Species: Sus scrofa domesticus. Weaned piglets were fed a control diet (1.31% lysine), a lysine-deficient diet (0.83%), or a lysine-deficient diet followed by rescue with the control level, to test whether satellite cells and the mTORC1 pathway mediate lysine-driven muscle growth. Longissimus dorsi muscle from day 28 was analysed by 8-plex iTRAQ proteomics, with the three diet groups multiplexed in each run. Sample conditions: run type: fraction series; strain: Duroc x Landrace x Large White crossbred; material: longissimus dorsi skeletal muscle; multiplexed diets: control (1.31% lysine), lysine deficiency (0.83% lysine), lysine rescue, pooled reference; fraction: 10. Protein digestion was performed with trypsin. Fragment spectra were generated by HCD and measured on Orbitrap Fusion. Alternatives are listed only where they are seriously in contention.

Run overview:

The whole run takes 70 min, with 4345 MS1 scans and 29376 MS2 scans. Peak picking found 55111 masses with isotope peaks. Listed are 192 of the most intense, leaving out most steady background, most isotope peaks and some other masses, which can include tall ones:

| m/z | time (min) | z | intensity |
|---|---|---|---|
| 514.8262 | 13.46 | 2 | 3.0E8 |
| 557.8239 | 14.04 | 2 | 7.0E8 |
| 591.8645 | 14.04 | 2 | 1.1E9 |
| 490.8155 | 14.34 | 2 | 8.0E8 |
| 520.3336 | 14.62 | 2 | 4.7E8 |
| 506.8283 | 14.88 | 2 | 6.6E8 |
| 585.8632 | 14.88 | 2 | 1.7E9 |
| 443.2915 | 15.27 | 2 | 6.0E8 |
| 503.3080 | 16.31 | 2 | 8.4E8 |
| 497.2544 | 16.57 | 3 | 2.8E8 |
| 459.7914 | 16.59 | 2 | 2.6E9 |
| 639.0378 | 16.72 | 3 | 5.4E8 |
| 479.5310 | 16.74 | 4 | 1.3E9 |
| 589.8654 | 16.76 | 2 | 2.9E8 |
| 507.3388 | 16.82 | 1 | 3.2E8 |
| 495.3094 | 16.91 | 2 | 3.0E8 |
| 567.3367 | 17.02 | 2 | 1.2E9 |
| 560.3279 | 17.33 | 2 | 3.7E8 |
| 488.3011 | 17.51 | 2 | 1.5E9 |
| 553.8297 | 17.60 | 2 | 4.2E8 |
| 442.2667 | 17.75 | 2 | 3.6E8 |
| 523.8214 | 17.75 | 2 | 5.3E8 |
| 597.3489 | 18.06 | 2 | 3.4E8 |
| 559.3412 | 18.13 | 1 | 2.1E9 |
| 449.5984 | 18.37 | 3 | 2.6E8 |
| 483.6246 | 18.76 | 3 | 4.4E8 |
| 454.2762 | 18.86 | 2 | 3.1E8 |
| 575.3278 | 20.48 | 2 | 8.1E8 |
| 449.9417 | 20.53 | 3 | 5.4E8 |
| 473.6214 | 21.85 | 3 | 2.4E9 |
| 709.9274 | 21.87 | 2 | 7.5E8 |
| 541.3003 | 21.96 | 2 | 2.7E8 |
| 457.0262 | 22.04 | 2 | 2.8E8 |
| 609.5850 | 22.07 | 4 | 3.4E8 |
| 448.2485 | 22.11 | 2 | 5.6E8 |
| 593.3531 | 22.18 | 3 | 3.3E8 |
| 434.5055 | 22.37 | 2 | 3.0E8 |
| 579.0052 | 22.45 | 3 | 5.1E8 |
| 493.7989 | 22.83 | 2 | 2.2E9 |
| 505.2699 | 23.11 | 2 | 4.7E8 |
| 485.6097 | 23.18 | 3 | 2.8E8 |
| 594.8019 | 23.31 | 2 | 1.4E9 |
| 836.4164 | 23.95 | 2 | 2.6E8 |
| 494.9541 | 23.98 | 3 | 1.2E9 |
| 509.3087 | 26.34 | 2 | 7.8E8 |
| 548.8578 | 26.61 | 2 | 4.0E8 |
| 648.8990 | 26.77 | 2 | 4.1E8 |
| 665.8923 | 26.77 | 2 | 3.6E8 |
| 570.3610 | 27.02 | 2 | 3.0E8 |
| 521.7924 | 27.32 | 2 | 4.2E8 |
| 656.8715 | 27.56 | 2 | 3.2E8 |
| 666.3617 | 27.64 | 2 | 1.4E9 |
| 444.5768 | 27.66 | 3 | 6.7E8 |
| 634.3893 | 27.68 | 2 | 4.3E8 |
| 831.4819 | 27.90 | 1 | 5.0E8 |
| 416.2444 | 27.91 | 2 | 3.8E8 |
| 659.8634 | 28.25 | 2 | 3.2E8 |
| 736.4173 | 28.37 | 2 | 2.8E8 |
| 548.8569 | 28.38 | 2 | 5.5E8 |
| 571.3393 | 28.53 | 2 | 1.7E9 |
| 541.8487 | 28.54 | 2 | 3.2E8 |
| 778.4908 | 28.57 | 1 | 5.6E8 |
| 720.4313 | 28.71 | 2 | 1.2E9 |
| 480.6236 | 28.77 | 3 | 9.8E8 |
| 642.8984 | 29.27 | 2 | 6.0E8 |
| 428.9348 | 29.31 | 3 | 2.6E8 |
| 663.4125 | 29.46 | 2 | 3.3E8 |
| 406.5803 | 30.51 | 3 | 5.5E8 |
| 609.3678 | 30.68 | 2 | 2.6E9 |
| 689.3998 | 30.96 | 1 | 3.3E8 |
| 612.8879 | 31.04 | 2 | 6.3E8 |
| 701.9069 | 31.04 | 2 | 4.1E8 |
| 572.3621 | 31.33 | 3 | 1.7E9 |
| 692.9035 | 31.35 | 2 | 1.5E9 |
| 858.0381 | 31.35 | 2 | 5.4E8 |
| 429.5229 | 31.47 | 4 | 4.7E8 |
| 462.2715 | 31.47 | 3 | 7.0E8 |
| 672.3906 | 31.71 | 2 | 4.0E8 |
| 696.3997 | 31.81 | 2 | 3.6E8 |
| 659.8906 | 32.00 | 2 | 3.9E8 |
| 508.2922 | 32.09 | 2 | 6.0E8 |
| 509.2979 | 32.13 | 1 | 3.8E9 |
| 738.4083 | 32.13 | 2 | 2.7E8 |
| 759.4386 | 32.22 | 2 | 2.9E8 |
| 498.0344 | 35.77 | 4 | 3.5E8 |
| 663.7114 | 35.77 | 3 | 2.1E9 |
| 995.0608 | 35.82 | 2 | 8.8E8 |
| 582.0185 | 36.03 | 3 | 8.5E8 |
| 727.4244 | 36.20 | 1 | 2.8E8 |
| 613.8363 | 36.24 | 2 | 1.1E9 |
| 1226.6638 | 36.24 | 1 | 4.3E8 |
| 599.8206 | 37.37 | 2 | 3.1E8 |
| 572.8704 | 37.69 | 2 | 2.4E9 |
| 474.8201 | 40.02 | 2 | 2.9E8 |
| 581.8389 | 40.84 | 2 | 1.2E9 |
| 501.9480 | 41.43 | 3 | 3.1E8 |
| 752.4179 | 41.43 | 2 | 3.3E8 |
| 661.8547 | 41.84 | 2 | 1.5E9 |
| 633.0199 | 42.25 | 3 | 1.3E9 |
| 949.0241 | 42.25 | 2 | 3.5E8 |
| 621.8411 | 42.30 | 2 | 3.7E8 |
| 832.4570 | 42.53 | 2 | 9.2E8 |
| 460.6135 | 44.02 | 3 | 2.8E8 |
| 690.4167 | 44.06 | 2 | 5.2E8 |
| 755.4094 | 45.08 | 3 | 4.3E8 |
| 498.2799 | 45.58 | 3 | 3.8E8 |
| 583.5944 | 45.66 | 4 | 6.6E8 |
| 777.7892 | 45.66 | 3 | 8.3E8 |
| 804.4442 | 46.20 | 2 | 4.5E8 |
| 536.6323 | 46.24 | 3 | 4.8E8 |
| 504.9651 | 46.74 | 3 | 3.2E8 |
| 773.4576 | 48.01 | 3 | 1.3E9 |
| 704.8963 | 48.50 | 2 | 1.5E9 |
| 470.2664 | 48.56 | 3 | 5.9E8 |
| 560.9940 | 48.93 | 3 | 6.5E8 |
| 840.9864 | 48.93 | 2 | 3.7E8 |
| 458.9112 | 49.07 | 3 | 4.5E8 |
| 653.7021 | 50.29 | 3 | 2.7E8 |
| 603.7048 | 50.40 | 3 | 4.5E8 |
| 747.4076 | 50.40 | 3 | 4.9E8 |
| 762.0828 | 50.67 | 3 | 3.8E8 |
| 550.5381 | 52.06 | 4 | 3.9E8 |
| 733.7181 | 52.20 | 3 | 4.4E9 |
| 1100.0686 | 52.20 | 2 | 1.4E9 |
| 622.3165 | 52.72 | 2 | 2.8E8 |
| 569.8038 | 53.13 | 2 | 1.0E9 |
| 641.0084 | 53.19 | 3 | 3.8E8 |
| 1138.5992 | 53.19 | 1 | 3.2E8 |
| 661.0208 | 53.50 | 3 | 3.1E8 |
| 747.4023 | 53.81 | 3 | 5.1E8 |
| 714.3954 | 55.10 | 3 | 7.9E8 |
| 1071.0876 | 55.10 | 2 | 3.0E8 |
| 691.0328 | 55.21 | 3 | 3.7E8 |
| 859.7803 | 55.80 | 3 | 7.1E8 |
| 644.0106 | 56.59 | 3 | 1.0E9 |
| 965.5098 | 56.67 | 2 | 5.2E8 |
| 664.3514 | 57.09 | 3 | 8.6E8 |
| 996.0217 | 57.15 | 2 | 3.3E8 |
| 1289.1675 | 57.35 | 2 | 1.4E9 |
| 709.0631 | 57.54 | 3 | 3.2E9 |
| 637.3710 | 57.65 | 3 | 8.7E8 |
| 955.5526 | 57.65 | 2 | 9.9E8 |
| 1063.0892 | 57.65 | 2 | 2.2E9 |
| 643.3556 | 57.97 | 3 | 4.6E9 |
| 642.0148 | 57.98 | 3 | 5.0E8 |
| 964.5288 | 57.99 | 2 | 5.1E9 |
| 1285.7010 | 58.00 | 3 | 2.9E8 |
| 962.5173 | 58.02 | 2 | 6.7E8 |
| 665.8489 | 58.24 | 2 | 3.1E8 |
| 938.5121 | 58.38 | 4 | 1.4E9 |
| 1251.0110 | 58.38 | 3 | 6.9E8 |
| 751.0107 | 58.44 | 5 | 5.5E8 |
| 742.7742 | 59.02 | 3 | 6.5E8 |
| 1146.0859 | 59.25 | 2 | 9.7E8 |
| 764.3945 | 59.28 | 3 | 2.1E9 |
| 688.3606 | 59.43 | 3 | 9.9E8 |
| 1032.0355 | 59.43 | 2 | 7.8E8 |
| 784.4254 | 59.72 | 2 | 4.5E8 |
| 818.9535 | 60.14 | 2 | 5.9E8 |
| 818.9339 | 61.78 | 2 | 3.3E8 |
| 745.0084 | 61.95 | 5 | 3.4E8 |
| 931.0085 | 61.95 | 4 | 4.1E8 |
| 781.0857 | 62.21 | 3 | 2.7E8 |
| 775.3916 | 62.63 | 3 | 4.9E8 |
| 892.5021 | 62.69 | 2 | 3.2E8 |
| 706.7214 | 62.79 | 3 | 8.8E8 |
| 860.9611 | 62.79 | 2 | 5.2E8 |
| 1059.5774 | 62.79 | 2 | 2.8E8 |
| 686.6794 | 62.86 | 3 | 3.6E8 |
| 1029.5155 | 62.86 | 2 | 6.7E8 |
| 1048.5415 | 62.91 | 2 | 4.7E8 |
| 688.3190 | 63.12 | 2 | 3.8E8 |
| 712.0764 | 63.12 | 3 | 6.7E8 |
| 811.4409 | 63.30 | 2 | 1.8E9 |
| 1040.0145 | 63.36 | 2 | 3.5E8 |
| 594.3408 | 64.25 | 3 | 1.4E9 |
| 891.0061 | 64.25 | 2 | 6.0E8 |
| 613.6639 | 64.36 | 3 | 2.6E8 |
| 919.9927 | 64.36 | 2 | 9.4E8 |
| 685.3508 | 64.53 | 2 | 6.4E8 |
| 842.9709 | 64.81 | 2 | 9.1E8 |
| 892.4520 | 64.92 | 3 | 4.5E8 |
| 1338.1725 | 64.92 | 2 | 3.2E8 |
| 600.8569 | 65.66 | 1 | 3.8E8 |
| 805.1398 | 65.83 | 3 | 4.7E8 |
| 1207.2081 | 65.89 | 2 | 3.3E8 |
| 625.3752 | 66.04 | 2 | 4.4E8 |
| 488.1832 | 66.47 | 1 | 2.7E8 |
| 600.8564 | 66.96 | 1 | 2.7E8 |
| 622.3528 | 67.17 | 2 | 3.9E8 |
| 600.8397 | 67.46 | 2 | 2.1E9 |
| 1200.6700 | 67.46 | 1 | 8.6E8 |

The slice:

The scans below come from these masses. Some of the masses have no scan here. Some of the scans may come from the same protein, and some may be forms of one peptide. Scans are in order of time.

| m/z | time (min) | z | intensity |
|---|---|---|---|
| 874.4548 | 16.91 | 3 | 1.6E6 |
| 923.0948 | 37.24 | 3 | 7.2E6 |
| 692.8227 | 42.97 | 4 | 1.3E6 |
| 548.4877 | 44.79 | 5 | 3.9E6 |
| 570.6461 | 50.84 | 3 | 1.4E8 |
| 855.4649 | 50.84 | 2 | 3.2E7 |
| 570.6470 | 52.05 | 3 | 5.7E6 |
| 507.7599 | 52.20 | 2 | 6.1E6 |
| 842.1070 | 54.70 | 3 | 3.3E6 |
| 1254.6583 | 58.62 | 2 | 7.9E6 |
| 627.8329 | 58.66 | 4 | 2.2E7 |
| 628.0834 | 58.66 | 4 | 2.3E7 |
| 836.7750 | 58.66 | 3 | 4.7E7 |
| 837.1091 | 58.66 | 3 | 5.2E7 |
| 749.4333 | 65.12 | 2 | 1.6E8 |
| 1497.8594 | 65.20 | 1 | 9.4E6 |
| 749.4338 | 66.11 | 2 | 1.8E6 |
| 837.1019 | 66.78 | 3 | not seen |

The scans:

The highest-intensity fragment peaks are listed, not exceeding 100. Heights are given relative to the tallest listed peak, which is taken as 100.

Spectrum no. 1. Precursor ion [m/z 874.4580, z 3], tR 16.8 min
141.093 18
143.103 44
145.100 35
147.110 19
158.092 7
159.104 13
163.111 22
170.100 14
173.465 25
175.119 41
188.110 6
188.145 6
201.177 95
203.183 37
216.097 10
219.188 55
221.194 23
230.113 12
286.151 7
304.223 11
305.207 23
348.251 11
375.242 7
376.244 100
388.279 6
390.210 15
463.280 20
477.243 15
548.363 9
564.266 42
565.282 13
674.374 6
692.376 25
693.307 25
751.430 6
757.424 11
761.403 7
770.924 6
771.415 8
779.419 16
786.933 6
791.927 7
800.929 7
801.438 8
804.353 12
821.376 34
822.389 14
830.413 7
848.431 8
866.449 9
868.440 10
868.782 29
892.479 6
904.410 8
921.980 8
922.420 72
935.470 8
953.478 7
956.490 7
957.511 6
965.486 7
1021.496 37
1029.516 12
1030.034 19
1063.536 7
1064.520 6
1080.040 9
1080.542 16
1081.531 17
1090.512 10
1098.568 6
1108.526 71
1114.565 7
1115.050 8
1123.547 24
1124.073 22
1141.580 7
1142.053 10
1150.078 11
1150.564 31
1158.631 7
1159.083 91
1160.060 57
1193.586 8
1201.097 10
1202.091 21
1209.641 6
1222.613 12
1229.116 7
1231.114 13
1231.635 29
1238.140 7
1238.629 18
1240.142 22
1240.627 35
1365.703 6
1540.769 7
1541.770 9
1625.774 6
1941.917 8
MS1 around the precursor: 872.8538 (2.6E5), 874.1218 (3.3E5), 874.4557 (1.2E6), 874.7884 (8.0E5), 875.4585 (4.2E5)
Peptide call: (+304.21)-ASTQSSSQK(+304.21)SVTQESSSQR
Probability: 99%
Other contenders: none
Marked peaks:
158.092 → y(1)-NH3
175.119 → y(1)
216.097 → internal QS
230.113 → internal TQ
286.151 → y(2)-NH3
348.251 → a(1)
376.244 → b(1)
390.210 → y(3)
463.280 → b(2)
477.243 → y(4)
564.266 → y(5)
674.374 → b(4)-H2O
692.376 → b(4)
693.307 → y(6)
757.424 → b(9) 2+
761.403 → b(5)-H2O
770.924 → y(11) 2+
779.419 → b(5)
791.927 → b(10)-H2O 2+
800.929 → b(10) 2+
801.438 → b(10) 2+ M+1
804.353 → y(7)-NH3
821.376 → y(7)
848.431 → b(6)-H2O
866.449 → b(6)
868.440 → p-H2O 3+
868.782 → p-NH3 3+
892.479 → b(12)-NH3 2+
904.410 → y(8)-H2O
921.980 → y(14) 2+
922.420 → y(8)
935.470 → b(7)-H2O
953.478 → b(7)
956.490 → y(15)-H2O 2+
965.486 → y(15) 2+
1021.496 → y(9)
1029.516 → y(16) 2+
1063.536 → b(8)-H2O
1064.520 → b(8)-NH3
1080.040 → y(17) 2+
1080.542 → y(17) 2+ M+1
1081.531 → b(8)
1090.512 → y(10)-H2O
1108.526 → y(10)
1114.565 → y(18)-H2O 2+
1115.050 → y(18)-NH3 2+
1123.547 → y(18) 2+

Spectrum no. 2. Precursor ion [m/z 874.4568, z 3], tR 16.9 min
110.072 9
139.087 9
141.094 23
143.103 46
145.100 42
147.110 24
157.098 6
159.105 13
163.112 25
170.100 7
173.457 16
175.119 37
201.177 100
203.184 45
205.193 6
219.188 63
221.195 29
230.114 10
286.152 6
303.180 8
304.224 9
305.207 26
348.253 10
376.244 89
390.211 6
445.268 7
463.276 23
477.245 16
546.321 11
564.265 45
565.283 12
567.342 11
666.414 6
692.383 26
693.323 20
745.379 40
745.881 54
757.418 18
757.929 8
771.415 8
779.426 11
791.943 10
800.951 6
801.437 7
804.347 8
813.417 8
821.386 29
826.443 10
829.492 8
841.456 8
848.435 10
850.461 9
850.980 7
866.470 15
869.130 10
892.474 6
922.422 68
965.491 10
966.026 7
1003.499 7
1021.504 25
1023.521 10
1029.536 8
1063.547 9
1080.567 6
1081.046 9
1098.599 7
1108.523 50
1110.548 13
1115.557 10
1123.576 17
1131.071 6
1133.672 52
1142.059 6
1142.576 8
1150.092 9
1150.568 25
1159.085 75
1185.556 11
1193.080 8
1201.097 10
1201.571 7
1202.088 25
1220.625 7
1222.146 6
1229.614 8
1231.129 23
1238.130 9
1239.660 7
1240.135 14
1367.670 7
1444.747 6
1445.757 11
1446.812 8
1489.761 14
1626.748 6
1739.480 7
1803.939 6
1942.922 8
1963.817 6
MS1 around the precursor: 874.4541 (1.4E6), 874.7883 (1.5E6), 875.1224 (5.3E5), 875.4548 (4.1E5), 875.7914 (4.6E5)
Same precursor as scan 1 and at about the same time. The peaks in common include scan 1's y(4), y(5), y(6), y(7), y(8), y(9), y(10) and y(15) 2+.
Peptide call: (+304.21)-ASTQSSSQK(+304.21)SVTQESSSQR
Probability: 99%
Other contenders: none
Marked peaks:
175.119 → y(1)
286.152 → y(2)-NH3
303.180 → y(2)
348.253 → a(1)
376.244 → b(1)
390.211 → y(3)
445.268 → b(2)-H2O
463.276 → b(2)
477.245 → y(4)
546.321 → b(3)-H2O
564.265 → y(5)
692.383 → b(4)
693.323 → y(6)
757.418 → b(9) 2+
779.426 → b(5)
791.943 → b(10)-H2O 2+
800.951 → b(10) 2+
804.347 → y(7)-NH3
821.386 → y(7)
826.443 → y(12)-NH3 2+
841.456 → b(11)-H2O 2+
848.435 → b(6)-H2O
850.461 → b(11) 2+
892.474 → b(12)-NH3 2+
922.422 → y(8)
965.491 → y(15) 2+
1003.499 → y(9)-H2O
1021.504 → y(9)
1029.536 → b(14) 2+
1063.547 → b(8)-H2O
1108.523 → y(10)
1123.576 → y(18) 2+

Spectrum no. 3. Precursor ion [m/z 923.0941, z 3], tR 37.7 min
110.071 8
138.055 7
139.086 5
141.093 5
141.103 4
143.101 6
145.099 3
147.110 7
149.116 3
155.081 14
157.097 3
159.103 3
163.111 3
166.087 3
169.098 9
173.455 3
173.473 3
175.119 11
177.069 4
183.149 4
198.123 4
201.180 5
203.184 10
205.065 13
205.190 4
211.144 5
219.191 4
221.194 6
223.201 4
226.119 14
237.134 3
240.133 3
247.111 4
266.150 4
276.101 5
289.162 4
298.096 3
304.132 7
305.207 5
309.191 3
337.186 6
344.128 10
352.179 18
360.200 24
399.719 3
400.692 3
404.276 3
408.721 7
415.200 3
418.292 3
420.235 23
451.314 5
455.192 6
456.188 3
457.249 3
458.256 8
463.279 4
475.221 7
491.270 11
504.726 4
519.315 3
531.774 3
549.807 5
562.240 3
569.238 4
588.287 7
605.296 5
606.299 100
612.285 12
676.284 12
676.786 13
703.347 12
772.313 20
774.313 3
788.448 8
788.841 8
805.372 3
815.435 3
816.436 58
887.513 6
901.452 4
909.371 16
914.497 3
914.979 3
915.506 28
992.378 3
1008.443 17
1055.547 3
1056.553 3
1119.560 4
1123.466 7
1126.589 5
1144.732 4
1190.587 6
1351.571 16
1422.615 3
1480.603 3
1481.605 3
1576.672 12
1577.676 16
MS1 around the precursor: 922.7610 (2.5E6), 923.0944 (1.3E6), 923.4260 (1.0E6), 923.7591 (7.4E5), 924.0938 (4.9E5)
Peptide call: (+304.21)-DADPLVM(+15.99)GAPGAPMDVHC(+57.02)HDANR as its M+1 isotope
Probability: 99%
Other contenders: none
Marked peaks:
110.071 → immonium H
141.103 → internal AP-CO
155.081 → internal PG
169.098 → internal AP
175.119 → y(1)
177.069 → internal M(+15.99)G-CO
183.149 → internal PL-CO
205.065 → internal M(+15.99)G
211.144 → internal PL
226.119 → internal GAP
237.134 → internal VH
247.111 → internal VM(+15.99)
276.101 → internal M(+15.99)GA
289.162 → y(2)
298.096 → internal HC(+57.02)
304.132 → internal VM(+15.99)G
344.128 → internal PMD
360.200 → y(3)
420.235 → b(1)
455.192 → y(7) 2+
457.249 → internal PLVM(+15.99)
463.279 → a(2)
475.221 → y(4)
491.270 → b(2)
504.726 → y(8) 2+
562.240 → y(9) 2+
569.238 → internal PGAPMD
588.287 → b(3)-H2O
606.299 → b(3)
612.285 → y(5)
676.284 → y(11) 2+
676.786 → y(11) 2+ M+1
703.347 → b(4)
772.313 → y(6)
788.448 → a(5)
788.841 → y(14) 2+
816.436 → b(5)
887.513 → a(6)
909.371 → y(7)
915.506 → b(6)
1008.443 → y(8)
1119.560 → b(8)
1123.466 → y(9)
1190.587 → b(9)
1351.571 → y(11)
1422.615 → y(12)
1576.672 → y(14)
1577.676 → y(14) M+1

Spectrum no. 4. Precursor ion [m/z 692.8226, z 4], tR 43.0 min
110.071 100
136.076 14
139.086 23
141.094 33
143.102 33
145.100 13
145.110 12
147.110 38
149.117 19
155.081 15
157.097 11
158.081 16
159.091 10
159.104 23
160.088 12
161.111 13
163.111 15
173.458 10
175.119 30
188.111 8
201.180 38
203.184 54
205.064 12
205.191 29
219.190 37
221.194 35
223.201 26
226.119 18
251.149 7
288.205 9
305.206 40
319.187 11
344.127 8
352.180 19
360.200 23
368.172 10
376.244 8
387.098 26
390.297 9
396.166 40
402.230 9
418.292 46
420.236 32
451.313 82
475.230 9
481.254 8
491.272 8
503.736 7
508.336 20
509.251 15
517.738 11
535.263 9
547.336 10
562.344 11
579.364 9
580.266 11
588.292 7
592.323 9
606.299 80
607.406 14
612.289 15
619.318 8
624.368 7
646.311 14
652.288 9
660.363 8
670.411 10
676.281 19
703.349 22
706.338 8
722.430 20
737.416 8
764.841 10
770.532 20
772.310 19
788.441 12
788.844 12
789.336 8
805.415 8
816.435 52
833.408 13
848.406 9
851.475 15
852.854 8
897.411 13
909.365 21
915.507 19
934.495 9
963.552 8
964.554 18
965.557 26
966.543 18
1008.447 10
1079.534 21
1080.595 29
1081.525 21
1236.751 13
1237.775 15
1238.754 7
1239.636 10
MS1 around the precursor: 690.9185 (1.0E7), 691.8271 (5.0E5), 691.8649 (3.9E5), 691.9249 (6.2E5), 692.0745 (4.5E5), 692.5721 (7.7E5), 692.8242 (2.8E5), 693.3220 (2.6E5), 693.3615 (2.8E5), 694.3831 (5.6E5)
Peptide call: (+304.21)-DADPLVM(+15.99)GAPGAPMDVHC(+57.02)HDANR as its M+2 isotope
Probability: 70%
Other contenders: (+304.21)-DADPLVMGAP(+15.99)GAPMDVHC(+57.02)HDANR as its M+2 isotope - 25%
The peaks do not settle the modification site.
Marked peaks under the best match:
110.071 → immonium H
175.119 → y(1)
226.119 → internal GAP
344.127 → internal PMD
360.200 → y(3)
420.236 → b(1)
475.230 → y(4)
491.272 → b(2)
588.292 → b(3)-H2O
606.299 → b(3)
612.289 → y(5)
676.281 → y(11) 2+
703.349 → b(4)
772.310 → y(6)
788.441 → a(5)
788.844 → y(14) 2+
816.435 → b(5)
852.854 → y(16) 2+
909.365 → y(7)
915.507 → b(6)
1008.447 → y(8)

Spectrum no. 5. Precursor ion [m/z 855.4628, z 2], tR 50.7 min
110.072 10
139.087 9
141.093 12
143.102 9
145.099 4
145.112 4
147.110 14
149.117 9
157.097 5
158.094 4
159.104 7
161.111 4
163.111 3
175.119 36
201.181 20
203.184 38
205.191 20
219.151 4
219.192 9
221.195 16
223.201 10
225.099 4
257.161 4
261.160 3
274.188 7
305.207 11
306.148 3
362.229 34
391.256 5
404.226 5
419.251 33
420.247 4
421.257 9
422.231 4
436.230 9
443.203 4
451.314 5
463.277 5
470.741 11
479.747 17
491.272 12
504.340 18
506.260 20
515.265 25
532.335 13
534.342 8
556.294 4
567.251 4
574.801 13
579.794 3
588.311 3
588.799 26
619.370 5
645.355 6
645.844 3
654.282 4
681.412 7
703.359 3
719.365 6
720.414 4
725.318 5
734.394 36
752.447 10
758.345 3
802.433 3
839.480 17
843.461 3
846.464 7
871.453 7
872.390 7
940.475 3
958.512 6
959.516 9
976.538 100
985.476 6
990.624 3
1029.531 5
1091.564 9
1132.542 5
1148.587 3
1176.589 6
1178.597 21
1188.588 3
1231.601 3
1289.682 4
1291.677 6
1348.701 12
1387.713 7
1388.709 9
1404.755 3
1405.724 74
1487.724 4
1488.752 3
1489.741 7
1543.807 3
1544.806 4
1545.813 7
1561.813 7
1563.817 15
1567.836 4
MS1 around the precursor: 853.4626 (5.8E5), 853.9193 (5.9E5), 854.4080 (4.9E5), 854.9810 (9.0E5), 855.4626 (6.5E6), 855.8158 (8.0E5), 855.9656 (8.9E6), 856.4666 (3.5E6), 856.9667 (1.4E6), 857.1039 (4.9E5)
Peptide call: (+304.21)-GGISDHSAFLFVR
Probability: 99%
Other contenders: none
Marked peaks:
110.072 → immonium H
158.094 → y(1)-NH3
175.119 → y(1)
225.099 → internal HS
257.161 → y(2)-NH3
261.160 → internal FL
274.188 → y(2)
306.148 → internal SAF
362.229 → b(1)
391.256 → a(2)
404.226 → y(3)-NH3
419.251 → b(2)
420.247 → y(7) 2+
421.257 → y(3)
436.230 → b(6) 2+
443.203 → internal HSAF
470.741 → b(7)-H2O 2+
479.747 → b(7) 2+
504.340 → a(3)
506.260 → b(8)-H2O 2+
515.265 → b(8) 2+
532.335 → b(3)
534.342 → y(4)
579.794 → b(9)-H2O 2+
588.799 → b(9) 2+
619.370 → b(4)
645.355 → b(10) 2+
681.412 → y(5)
734.394 → b(5)
752.447 → y(6)
839.480 → y(7)
843.461 → a(6)
846.464 → p-H2O 2+
871.453 → b(6)
940.475 → b(7)-H2O
958.512 → y(8)-H2O
959.516 → y(8)-NH3
976.538 → y(8)
1029.531 → b(8)
1091.564 → y(9)
1176.589 → b(9)
1178.597 → y(10)
1289.682 → b(10)
1291.677 → y(11)
1348.701 → y(12)

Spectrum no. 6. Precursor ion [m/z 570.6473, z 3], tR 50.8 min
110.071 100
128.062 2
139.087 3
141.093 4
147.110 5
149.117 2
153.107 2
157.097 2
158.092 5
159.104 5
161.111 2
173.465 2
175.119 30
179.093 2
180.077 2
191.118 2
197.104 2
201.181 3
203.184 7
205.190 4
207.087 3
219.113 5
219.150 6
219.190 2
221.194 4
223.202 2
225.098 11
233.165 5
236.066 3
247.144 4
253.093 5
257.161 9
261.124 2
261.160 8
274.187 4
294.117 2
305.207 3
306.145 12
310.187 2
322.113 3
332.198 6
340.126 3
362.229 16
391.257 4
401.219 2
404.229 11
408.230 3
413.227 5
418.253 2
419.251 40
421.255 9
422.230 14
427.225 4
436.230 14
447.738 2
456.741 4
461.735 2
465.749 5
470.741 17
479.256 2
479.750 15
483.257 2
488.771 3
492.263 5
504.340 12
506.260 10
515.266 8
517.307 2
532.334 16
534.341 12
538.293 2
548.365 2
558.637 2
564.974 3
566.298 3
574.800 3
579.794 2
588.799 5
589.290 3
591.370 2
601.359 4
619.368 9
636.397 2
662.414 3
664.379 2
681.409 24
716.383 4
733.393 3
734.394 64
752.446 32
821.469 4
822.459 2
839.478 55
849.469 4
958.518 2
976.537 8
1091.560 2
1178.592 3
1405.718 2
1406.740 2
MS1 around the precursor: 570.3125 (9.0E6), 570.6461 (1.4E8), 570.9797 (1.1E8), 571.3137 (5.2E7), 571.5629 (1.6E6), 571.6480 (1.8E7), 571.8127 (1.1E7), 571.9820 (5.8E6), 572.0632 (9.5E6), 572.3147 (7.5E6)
Same neutral mass as scan 5, in a different charge state and at about the same time. The peaks in common include scan 5's y(3), y(4), y(5), y(6), y(7), y(8), y(9) and y(10).
Peptide call: (+304.21)-GGISDHSAFLFVR
Probability: 99%
Other contenders: none
Marked peaks:
110.071 → immonium H
158.092 → y(1)-NH3
175.119 → y(1)
191.118 → internal AF-CO
197.104 → internal HS-CO
207.087 → internal HS-H2O
219.113 → internal AF
219.150 → internal FV-CO
225.098 → internal HS
233.165 → internal FL-CO
247.144 → internal FV
253.093 → internal DH
257.161 → y(2)-NH3
261.160 → internal FL
274.187 → y(2)
306.145 → internal SAF
322.113 → internal SDH-H2O
332.198 → internal AFL
340.126 → internal SDH
362.229 → b(1)
391.257 → a(2)
404.229 → y(3)-NH3
408.230 → internal FLF
419.251 → b(2)
421.255 → y(3)
427.225 → b(6)-H2O 2+
436.230 → b(6) 2+
470.741 → b(7)-H2O 2+
479.750 → b(7) 2+
488.771 → y(8) 2+
504.340 → a(3)
506.260 → b(8)-H2O 2+
515.266 → b(8) 2+
517.307 → y(4)-NH3
532.334 → b(3)
534.341 → y(4)
564.974 → p-NH3 3+
579.794 → b(9)-H2O 2+
588.799 → b(9) 2+
601.359 → b(4)-H2O
619.368 → b(4)
664.379 → y(5)-NH3
681.409 → y(5)
716.383 → b(5)-H2O
734.394 → b(5)
752.446 → y(6)
821.469 → y(7)-H2O
822.459 → y(7)-NH3
839.478 → y(7)
958.518 → y(8)-H2O
976.537 → y(8)
1091.560 → y(9)
1178.592 → y(10)

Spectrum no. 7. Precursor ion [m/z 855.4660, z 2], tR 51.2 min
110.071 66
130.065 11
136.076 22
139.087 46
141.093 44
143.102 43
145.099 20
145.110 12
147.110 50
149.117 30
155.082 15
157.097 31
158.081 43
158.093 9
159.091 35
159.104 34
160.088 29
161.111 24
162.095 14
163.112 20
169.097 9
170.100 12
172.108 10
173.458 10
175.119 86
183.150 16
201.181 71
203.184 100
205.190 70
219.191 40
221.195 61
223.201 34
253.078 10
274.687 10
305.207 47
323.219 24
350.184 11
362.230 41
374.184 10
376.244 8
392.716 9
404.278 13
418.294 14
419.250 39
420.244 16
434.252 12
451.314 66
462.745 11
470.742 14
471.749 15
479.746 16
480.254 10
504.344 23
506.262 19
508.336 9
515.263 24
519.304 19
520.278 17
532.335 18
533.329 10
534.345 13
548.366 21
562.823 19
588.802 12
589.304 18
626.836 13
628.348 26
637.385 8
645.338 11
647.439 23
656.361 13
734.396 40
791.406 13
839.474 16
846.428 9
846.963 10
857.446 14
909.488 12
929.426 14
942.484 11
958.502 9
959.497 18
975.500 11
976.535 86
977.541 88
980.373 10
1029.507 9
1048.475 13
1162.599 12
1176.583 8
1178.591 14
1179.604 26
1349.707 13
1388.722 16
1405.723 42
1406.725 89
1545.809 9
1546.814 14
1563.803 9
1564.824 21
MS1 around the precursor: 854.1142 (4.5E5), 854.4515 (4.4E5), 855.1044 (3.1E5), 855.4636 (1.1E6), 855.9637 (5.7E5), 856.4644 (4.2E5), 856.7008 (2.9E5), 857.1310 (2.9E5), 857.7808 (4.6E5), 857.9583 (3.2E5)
The same neutral mass as scan 6, at another charge and at about the same time. The peaks in common include that scan's b(7) 2+, b(8) 2+, b(9) 2+, y(1), y(4), y(7), y(8) and y(10).
Peptide call: (+304.21)-GGISDHSAFLFVR
Probability: 99%
Other contenders: none
Marked peaks:
110.071 → immonium H
158.093 → y(1)-NH3
175.119 → y(1)
362.230 → b(1)
419.250 → b(2)
420.244 → y(7) 2+
470.742 → b(7)-H2O 2+
479.746 → b(7) 2+
480.254 → y(8)-NH3 2+
504.344 → a(3)
506.262 → b(8)-H2O 2+
515.263 → b(8) 2+
532.335 → b(3)
534.345 → y(4)
588.802 → b(9) 2+
589.304 → b(9) 2+ M+1
645.338 → b(10) 2+
734.396 → b(5)
839.474 → y(7)
846.963 → p-NH3 2+
958.502 → b(7)
959.497 → y(8)-NH3
976.535 → y(8)
977.541 → y(8) M+1
1029.507 → b(8)
1176.583 → b(9)
1178.591 → y(10)

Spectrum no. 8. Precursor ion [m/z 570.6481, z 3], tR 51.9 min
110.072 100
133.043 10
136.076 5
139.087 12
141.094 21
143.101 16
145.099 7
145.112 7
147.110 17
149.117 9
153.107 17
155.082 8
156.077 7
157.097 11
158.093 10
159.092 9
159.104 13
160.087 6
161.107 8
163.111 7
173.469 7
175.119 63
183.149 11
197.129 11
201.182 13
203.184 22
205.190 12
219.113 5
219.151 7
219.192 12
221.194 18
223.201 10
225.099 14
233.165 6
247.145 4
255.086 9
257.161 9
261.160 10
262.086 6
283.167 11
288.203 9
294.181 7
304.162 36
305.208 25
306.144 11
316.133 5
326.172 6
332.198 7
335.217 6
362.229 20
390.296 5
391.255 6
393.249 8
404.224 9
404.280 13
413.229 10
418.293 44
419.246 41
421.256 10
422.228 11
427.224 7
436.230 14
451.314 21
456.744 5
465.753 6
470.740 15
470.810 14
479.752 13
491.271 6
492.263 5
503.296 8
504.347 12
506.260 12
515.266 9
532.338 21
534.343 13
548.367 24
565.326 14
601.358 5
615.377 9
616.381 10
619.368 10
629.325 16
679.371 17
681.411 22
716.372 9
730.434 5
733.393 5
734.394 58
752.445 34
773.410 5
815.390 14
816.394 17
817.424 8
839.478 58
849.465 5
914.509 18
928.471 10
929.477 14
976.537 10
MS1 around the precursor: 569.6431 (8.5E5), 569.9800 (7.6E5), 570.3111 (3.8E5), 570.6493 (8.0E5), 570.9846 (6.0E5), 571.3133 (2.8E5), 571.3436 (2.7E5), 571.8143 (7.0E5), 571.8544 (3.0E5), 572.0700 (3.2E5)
The same precursor as scan 6. Shared peaks include scan 6's b(8) 2+, y(1), y(3), y(4), y(5), y(6), y(7) and y(8).
Peptide call: (+304.21)-GGISDHSAFLFVR
Probability: 99%
Other contenders: none
Marked peaks:
110.072 → immonium H
158.093 → y(1)-NH3
175.119 → y(1)
257.161 → y(2)-NH3
306.144 → internal SAF
332.198 → internal AFL
362.229 → b(1)
391.255 → a(2)
404.224 → y(3)-NH3
421.256 → y(3)
427.224 → b(6)-H2O 2+
436.230 → b(6) 2+
470.740 → b(7)-H2O 2+
479.752 → b(7) 2+
504.347 → a(3)
506.260 → b(8)-H2O 2+
515.266 → b(8) 2+
532.338 → b(3)
534.343 → y(4)
601.358 → b(4)-H2O
619.368 → b(4)
681.411 → y(5)
734.394 → b(5)
752.445 → y(6)
839.478 → y(7)
976.537 → y(8)
Looks chimeric with: (+304.21)-IM(+15.99)NVIGEPIDER (3+, m/z 569.31): y(2) 304.162, y(5) 629.325, b(3) 679.371, y(7) 815.390, y(8) 928.471

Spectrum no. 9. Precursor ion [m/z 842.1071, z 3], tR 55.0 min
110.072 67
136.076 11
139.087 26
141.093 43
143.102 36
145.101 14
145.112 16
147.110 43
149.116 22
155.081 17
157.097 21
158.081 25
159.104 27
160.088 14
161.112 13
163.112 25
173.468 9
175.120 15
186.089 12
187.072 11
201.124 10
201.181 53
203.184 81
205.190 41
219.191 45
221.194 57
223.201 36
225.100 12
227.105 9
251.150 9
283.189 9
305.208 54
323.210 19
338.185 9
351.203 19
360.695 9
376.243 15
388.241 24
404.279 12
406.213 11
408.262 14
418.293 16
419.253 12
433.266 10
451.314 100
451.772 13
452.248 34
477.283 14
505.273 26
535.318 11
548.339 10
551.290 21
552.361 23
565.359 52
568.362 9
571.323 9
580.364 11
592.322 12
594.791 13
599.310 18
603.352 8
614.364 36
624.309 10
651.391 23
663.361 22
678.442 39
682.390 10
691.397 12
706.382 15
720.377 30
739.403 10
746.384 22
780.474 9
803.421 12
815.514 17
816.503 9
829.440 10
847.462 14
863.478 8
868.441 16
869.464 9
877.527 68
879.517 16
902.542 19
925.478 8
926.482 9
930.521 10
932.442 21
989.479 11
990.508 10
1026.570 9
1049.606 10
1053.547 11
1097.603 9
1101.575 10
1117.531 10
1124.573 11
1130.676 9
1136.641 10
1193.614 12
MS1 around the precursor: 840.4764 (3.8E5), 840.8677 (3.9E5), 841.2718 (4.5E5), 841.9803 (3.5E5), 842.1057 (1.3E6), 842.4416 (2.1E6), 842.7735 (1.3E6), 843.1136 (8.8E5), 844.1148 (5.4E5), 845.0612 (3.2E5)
Peptide call: (+304.21)-M(+15.99)FFGEGQASLSFSHLNK(+304.21)
Probability: 99%
Other contenders: none
Marked peaks:
110.072 → immonium H
283.189 → y(2) 2+
338.185 → internal SHL
408.262 → y(4) 2+
451.314 → y(1)
451.772 → y(5) 2+
452.248 → b(1)
535.318 → b(2)-CH4SO
548.339 → y(2)-NH3
565.359 → y(2)
571.323 → a(2)
599.310 → b(2)
678.442 → y(3)
682.390 → b(3)-CH4SO
746.384 → b(3)
803.421 → b(4)
815.514 → y(4)
902.542 → y(5)
925.478 → b(6)-CH4SO
926.482 → b(6)-CH4SO M+1
932.442 → b(5)
989.479 → b(6)
1049.606 → y(6)
1117.531 → b(7)
1124.573 → b(8)-CH4SO
1136.641 → y(7)

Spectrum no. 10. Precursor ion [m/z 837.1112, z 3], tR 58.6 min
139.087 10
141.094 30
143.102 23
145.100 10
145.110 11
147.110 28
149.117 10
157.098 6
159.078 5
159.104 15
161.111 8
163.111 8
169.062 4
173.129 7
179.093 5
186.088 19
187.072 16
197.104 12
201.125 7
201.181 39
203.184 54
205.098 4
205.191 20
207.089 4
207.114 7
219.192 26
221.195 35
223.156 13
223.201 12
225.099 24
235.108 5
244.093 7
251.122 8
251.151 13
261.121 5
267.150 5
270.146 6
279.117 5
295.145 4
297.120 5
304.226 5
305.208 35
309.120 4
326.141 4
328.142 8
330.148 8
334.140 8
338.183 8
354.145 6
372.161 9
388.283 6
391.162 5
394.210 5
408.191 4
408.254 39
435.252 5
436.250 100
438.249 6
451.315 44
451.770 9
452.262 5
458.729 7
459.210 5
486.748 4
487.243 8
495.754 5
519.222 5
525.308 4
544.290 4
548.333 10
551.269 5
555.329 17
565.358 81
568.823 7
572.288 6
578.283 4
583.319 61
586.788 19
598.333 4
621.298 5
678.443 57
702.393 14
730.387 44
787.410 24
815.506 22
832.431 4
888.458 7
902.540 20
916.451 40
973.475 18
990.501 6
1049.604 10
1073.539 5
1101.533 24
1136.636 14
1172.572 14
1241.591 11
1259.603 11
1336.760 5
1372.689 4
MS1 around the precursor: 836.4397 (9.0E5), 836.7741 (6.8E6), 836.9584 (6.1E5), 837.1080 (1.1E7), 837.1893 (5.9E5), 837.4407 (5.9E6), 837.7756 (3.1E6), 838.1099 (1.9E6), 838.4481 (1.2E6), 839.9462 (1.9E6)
Peptide call: (+304.21)-MFFGEGQASLSFSHLNK(+304.21) as its M+1 isotope
Probability: 99%
Other contenders: none
Marked peaks:
159.078 → internal AS
169.062 → internal GE-H2O
173.129 → internal SL-CO
186.088 → internal GQ
187.072 → internal GE
197.104 → internal SH-CO
201.125 → internal SL
205.098 → internal FG
207.089 → internal SH-H2O
207.114 → internal SF-CO
223.156 → internal HL-CO
225.099 → internal SH
235.108 → internal SF
244.093 → internal GEG
251.151 → internal HL
267.150 → internal FF-CO
295.145 → internal FF
334.140 → internal FGE
338.183 → internal SHL
391.162 → internal FGEG
408.254 → y(4) 2+
436.250 → b(1)
451.315 → y(1)
451.770 → y(5) 2+
525.308 → y(6) 2+
548.333 → y(2)-NH3
555.329 → a(2)
565.358 → y(2)
568.823 → y(7) 2+
583.319 → b(2)
678.443 → y(3)
702.393 → a(3)
730.387 → b(3)
787.410 → b(4)
815.506 → y(4)
888.458 → a(5)
902.540 → y(5)
916.451 → b(5)
973.475 → b(6)
1049.604 → y(6)
1073.539 → a(7)
1101.533 → b(7)
1136.636 → y(7)
1172.572 → b(8)
1241.591 → b(9)-H2O
1259.603 → b(9)
1336.760 → y(9)
1372.689 → b(10)

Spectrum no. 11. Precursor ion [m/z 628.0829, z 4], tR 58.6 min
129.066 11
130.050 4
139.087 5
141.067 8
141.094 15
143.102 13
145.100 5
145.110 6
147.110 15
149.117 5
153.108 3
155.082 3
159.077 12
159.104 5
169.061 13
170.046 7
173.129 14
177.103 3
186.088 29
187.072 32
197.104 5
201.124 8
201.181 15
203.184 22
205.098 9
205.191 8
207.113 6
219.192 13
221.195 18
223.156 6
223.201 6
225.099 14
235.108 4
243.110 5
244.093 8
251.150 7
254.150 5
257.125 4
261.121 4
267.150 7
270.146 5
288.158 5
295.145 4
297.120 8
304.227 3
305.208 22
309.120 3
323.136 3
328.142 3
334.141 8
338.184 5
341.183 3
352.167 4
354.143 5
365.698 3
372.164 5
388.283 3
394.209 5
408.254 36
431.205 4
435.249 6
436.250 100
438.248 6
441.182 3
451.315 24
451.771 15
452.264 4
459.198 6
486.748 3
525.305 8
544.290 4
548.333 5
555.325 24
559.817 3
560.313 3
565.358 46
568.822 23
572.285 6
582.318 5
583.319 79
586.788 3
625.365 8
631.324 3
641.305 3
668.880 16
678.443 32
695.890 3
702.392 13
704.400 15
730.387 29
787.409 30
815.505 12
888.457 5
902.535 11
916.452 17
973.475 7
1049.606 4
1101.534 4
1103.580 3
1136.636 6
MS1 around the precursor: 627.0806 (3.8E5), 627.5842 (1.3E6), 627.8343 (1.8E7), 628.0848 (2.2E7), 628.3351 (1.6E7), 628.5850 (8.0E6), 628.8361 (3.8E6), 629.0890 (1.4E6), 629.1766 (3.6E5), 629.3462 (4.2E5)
Peptide call: (+304.21)-MFFGEGQASLSFSHLNK(+304.21) as its M+1 isotope
Probability: 99%
Other contenders: none
Marked peaks:
141.067 → internal AS-H2O
159.077 → internal AS
169.061 → internal GE-H2O
173.129 → internal SL-CO
177.103 → internal FG-CO
186.088 → internal GQ
187.072 → internal GE
197.104 → internal SH-CO
201.124 → internal SL
205.098 → internal FG
207.113 → internal SF-CO
223.156 → internal HL-CO
225.099 → internal SH
235.108 → internal SF
244.093 → internal GEG
251.150 → internal HL
257.125 → internal GQA
267.150 → internal FF-CO
295.145 → internal FF
334.141 → internal FGE
338.184 → internal SHL
352.167 → internal FFG
372.164 → internal FSH
408.254 → y(4) 2+
436.250 → b(1)
451.315 → y(1)
451.771 → y(5) 2+
459.198 → internal SFSH
525.305 → y(6) 2+
548.333 → y(2)-NH3
555.325 → a(2)
559.817 → y(7)-H2O 2+
560.313 → y(7)-NH3 2+
565.358 → y(2)
568.822 → y(7) 2+
583.319 → b(2)
625.365 → y(8) 2+
668.880 → y(9) 2+
678.443 → y(3)
695.890 → y(10)-NH3 2+
702.392 → a(3)
704.400 → y(10) 2+
730.387 → b(3)
787.409 → b(4)
815.505 → y(4)
888.457 → a(5)
902.535 → y(5)
916.452 → b(5)
973.475 → b(6)
1049.606 → y(6)
1101.534 → b(7)
1136.636 → y(7)

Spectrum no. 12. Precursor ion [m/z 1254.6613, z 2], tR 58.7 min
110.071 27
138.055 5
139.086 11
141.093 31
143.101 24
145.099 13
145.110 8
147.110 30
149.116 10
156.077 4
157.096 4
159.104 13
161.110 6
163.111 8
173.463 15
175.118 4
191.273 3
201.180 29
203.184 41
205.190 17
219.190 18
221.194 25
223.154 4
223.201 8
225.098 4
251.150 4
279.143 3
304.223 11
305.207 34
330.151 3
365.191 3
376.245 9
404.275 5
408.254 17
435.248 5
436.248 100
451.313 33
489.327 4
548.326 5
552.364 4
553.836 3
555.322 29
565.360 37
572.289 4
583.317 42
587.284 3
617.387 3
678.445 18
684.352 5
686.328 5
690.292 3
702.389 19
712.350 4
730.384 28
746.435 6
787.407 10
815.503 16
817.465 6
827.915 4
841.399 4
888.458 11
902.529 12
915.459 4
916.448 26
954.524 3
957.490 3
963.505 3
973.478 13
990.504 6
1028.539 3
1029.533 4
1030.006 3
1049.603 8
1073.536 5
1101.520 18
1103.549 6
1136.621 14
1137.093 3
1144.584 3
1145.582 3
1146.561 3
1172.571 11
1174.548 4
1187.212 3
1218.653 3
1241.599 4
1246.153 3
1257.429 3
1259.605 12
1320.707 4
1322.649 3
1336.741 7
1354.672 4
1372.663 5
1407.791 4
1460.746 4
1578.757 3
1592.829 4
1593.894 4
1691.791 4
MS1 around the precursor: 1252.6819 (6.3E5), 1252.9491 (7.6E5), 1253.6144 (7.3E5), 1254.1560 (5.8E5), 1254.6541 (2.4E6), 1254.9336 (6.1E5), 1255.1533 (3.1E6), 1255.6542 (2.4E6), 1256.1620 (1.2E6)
Against scan 9, the neutral mass is about 15.99 Da lighter. Recurring here: scan 9's y(1), y(2), y(3), y(4), y(5), y(6) and y(7). Shifted by that mass: that scan's b(1) to 436.248, b(2) to 583.317, b(3) to 730.384, b(5) to 916.448, b(6) to 973.478.
Peptide call: (+304.21)-MFFGEGQASLSFSHLNK(+304.21)
Probability: 99%
Other contenders: none
Marked peaks:
110.071 → immonium H
223.154 → internal HL-CO
225.098 → internal SH
251.150 → internal HL
365.191 → internal HLN
408.254 → a(1)
436.248 → b(1)
451.313 → y(1)
548.326 → y(2)-NH3
555.322 → a(2)
565.360 → y(2)
583.317 → b(2)
678.445 → y(3)
702.389 → a(3)
730.384 → b(3)
787.407 → b(4)
815.503 → y(4)
888.458 → a(5)
902.529 → y(5)
916.448 → b(5)
963.505 → y(15) 2+
973.478 → b(6)
1028.539 → y(16)-NH3 2+
1049.603 → y(6)
1073.536 → a(7)
1101.520 → b(7)
1136.621 → y(7)
1172.571 → b(8)
1241.599 → b(9)-H2O
1246.153 → p-NH3 2+
1259.605 → b(9)
1336.741 → y(9)
1354.672 → b(10)-H2O
1372.663 → b(10)
1407.791 → y(10)
1592.829 → y(12)

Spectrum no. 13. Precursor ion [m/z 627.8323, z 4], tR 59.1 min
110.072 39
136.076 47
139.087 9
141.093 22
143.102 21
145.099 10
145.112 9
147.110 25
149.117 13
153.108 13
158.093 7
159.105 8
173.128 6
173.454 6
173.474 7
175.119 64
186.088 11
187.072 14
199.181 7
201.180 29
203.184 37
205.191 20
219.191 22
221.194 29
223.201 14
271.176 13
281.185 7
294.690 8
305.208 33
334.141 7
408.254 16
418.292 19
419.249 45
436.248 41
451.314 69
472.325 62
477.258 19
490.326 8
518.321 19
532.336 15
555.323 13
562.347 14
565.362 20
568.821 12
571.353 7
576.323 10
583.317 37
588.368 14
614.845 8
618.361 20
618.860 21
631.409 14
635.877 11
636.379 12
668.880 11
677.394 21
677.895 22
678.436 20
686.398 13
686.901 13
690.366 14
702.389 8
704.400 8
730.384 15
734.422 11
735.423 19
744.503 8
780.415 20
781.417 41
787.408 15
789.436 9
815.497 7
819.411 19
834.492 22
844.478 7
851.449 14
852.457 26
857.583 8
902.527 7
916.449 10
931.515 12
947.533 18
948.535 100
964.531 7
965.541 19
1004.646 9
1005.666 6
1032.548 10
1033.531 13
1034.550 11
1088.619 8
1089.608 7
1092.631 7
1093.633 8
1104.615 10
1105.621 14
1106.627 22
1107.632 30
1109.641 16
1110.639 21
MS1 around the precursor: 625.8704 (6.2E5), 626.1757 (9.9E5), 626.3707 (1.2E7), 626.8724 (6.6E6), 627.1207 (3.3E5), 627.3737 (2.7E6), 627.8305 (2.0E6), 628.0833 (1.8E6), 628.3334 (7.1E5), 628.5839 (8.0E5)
The same neutral mass as scan 12, at another charge and at about the same time. The peaks in common include that scan's b(3), b(4), b(5), y(1), y(2), y(3), y(4) and y(5).
Peptide call: (+304.21)-MFFGEGQASLSFSHLNK(+304.21)
Probability: 99%
Other contenders: none
Marked peaks:
110.072 → immonium H
408.254 → y(4) 2+
436.248 → b(1)
451.314 → y(1)
555.323 → a(2)
565.362 → y(2)
568.821 → y(7) 2+
583.317 → b(2)
668.880 → y(9) 2+
678.436 → y(3)
702.389 → a(3)
704.400 → y(10) 2+
730.384 → b(3)
787.408 → b(4)
815.497 → y(4)
852.457 → y(13)-H2O 2+
902.527 → y(5)
916.449 → b(5)
Looks chimeric with: (+304.21)-NVFDALIR (2+, m/z 626.37): y(1) 175.119, y(4) 472.325, b(2) 518.321, b(4) 780.415, b(5) 851.449, b(6) 964.531

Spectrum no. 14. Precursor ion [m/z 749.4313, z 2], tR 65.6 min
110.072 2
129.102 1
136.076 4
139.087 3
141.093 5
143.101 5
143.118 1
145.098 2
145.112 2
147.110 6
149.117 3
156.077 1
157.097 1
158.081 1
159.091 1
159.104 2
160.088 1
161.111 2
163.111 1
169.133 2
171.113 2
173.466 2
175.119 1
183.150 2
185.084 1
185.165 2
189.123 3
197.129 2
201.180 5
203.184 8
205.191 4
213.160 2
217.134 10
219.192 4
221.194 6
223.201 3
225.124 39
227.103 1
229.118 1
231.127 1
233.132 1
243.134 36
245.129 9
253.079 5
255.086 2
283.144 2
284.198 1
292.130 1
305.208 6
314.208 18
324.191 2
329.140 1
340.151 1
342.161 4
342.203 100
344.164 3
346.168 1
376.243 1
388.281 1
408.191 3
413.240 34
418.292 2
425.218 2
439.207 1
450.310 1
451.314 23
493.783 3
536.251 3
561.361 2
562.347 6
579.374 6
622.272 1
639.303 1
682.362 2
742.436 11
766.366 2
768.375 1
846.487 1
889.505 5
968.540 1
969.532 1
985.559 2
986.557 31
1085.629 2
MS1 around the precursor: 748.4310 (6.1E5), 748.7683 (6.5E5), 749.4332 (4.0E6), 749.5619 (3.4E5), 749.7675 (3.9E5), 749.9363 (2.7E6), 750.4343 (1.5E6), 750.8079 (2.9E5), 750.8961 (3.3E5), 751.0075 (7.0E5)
Peptide call: (+42.01)-SLVAVPFYQK(+304.21)
Probability: 99%
Other contenders: none
Marked peaks:
136.076 → immonium Y
143.118 → internal VA-CO
169.133 → internal VP-CO
171.113 → internal VA
185.165 → internal LV-CO
197.129 → internal VP
213.160 → internal LV
217.134 → internal PF-CO
225.124 → b(2)-H2O
243.134 → b(2)
245.129 → internal PF
284.198 → internal LVA
292.130 → internal YQ
314.208 → a(3)
324.191 → b(3)-H2O
342.203 → b(3)
408.191 → internal PFY
413.240 → b(4)
451.314 → y(1)
493.783 → y(5) 2+
536.251 → internal PFYQ
561.361 → y(2)-H2O
562.347 → y(2)-NH3
579.374 → y(2)
742.436 → y(3)
889.505 → y(4)
969.532 → y(5)-NH3
986.557 → y(5)
1085.629 → y(6)

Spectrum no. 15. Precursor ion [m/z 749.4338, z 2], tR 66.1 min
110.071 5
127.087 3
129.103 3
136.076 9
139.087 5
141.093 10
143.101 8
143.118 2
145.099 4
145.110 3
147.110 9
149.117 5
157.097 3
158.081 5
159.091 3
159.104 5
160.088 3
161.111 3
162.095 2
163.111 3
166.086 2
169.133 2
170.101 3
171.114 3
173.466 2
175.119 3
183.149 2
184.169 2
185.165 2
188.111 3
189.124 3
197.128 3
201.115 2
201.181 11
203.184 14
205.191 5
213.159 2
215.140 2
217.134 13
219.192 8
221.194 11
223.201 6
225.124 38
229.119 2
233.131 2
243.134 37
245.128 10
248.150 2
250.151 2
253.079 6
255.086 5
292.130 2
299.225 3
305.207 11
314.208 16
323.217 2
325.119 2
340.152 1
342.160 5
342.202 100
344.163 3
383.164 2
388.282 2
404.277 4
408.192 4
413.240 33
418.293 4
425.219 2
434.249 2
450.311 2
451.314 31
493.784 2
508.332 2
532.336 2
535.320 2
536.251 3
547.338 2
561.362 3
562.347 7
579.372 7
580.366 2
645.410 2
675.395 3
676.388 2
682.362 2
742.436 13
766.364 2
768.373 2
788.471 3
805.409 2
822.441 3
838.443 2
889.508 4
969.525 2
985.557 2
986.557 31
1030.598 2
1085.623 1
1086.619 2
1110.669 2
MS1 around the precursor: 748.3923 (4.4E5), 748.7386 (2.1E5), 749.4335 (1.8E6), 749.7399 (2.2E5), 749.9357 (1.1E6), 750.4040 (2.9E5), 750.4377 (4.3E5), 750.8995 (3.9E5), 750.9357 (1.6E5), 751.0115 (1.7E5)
The same precursor as scan 14 and at about the same time. The peaks in common include that scan's b(4), y(1), y(2), y(3), y(4), y(5), y(5) 2+ and y(6).
Peptide call: (+42.01)-SLVAVPFYQK(+304.21)
Probability: 99%
Other contenders: none
Marked peaks:
136.076 → immonium Y
143.118 → internal VA-CO
169.133 → internal VP-CO
171.114 → internal VA
185.165 → internal LV-CO
197.128 → internal VP
213.159 → internal LV
215.140 → a(2)
217.134 → internal PF-CO
225.124 → b(2)-H2O
243.134 → b(2)
245.128 → internal PF
292.130 → internal YQ
314.208 → a(3)
342.202 → b(3)
408.192 → internal PFY
413.240 → b(4)
451.314 → y(1)
493.784 → y(5) 2+
536.251 → internal PFYQ
561.362 → y(2)-H2O
562.347 → y(2)-NH3
579.372 → y(2)
676.388 → y(9)-NH3 2+
742.436 → y(3)
889.508 → y(4)
969.525 → y(5)-NH3
986.557 → y(5)
1085.623 → y(6)
1086.619 → y(6) M+1

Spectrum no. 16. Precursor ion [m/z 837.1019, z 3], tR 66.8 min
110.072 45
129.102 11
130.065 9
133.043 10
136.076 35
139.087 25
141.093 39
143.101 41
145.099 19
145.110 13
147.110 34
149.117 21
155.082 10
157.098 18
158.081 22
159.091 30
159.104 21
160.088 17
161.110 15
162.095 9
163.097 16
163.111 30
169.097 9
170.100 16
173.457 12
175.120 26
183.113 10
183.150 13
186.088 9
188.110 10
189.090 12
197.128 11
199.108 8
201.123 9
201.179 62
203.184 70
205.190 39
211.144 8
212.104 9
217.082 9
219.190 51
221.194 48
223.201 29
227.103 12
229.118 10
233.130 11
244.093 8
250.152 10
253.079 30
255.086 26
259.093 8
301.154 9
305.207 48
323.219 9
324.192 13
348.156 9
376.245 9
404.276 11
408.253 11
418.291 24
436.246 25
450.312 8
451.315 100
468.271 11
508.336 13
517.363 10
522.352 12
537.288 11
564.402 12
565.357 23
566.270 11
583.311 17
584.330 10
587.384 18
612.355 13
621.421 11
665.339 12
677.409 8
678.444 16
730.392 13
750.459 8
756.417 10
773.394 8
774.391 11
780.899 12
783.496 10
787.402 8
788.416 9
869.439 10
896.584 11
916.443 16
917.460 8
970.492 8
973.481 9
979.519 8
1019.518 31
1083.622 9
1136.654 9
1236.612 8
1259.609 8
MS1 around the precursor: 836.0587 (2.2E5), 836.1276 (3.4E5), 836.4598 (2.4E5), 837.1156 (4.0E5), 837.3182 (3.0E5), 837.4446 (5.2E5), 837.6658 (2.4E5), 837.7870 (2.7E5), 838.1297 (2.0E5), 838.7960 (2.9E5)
Peptide call: (+304.21)-MFFGEGQASLSFSHLNK(+304.21) as its M+1 isotope
Probability: 70%
Other contenders: (+304.21)-MFFGEGQ(+0.98)ASLSFSHLNK(+304.21) - 30%
Either deamidation, or the instrument picked a heavier isotope.
Marked peaks under the best match:
110.072 → immonium H
408.253 → y(4) 2+
436.246 → b(1)
451.315 → y(1)
565.357 → y(2)
583.311 → b(2)
678.444 → y(3)
730.392 → b(3)
787.402 → b(4)
788.416 → y(12)-NH3 2+
916.443 → b(5)
973.481 → b(6)
1136.654 → y(7)
1259.609 → b(9)

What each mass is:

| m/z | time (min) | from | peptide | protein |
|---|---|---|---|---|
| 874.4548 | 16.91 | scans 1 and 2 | (+304.21)-ASTQSSSQK(+304.21)SVTQESSSQR | MYOM2 |
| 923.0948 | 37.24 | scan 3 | (+304.21)-DADPLVM(+15.99)GAPGAPMDVHC(+57.02)HDANR as its M+1 isotope | MYOM2 |
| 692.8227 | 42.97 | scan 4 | (+304.21)-DADPLVM(+15.99)GAPGAPMDVHC(+57.02)HDANR as its M+2 isotope (site uncertain) | MYOM2 |
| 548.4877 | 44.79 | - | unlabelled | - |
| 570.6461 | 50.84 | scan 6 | (+304.21)-GGISDHSAFLFVR | MYOM2 |
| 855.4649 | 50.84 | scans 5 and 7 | (+304.21)-GGISDHSAFLFVR | MYOM2 |
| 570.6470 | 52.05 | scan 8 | (+304.21)-GGISDHSAFLFVR | MYOM2 |
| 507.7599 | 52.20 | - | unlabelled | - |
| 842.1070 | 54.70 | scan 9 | (+304.21)-M(+15.99)FFGEGQASLSFSHLNK(+304.21) | MYOM2 |
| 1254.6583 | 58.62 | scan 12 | (+304.21)-MFFGEGQASLSFSHLNK(+304.21) | MYOM2 |
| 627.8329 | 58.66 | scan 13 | (+304.21)-MFFGEGQASLSFSHLNK(+304.21) | MYOM2 |
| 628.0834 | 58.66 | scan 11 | (+304.21)-MFFGEGQASLSFSHLNK(+304.21) as its M+1 isotope | MYOM2 |
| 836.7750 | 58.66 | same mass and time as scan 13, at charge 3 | (+304.21)-MFFGEGQASLSFSHLNK(+304.21) | MYOM2 |
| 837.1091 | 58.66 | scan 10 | (+304.21)-MFFGEGQASLSFSHLNK(+304.21) as its M+1 isotope | MYOM2 |
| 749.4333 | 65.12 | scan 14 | (+42.01)-SLVAVPFYQK(+304.21) | MYOM2 |
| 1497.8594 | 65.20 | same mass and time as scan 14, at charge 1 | (+42.01)-SLVAVPFYQK(+304.21) | MYOM2 |
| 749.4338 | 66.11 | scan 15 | (+42.01)-SLVAVPFYQK(+304.21) | MYOM2 |
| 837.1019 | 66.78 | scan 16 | (+304.21)-MFFGEGQASLSFSHLNK(+304.21) as its M+1 isotope (uncertain) | MYOM2 |

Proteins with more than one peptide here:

- Scans 1, 2, 3, 4, 5, 6, 7, 8, 9, 10, 11, 12, 13, 14, 15 and 16: 5 peptides of Myomesin 2 (MYOM2, A0A8D1E6J6). These scans cover residues 9-18, 45-63, 353-369 and 383-418 of its 1484 residues.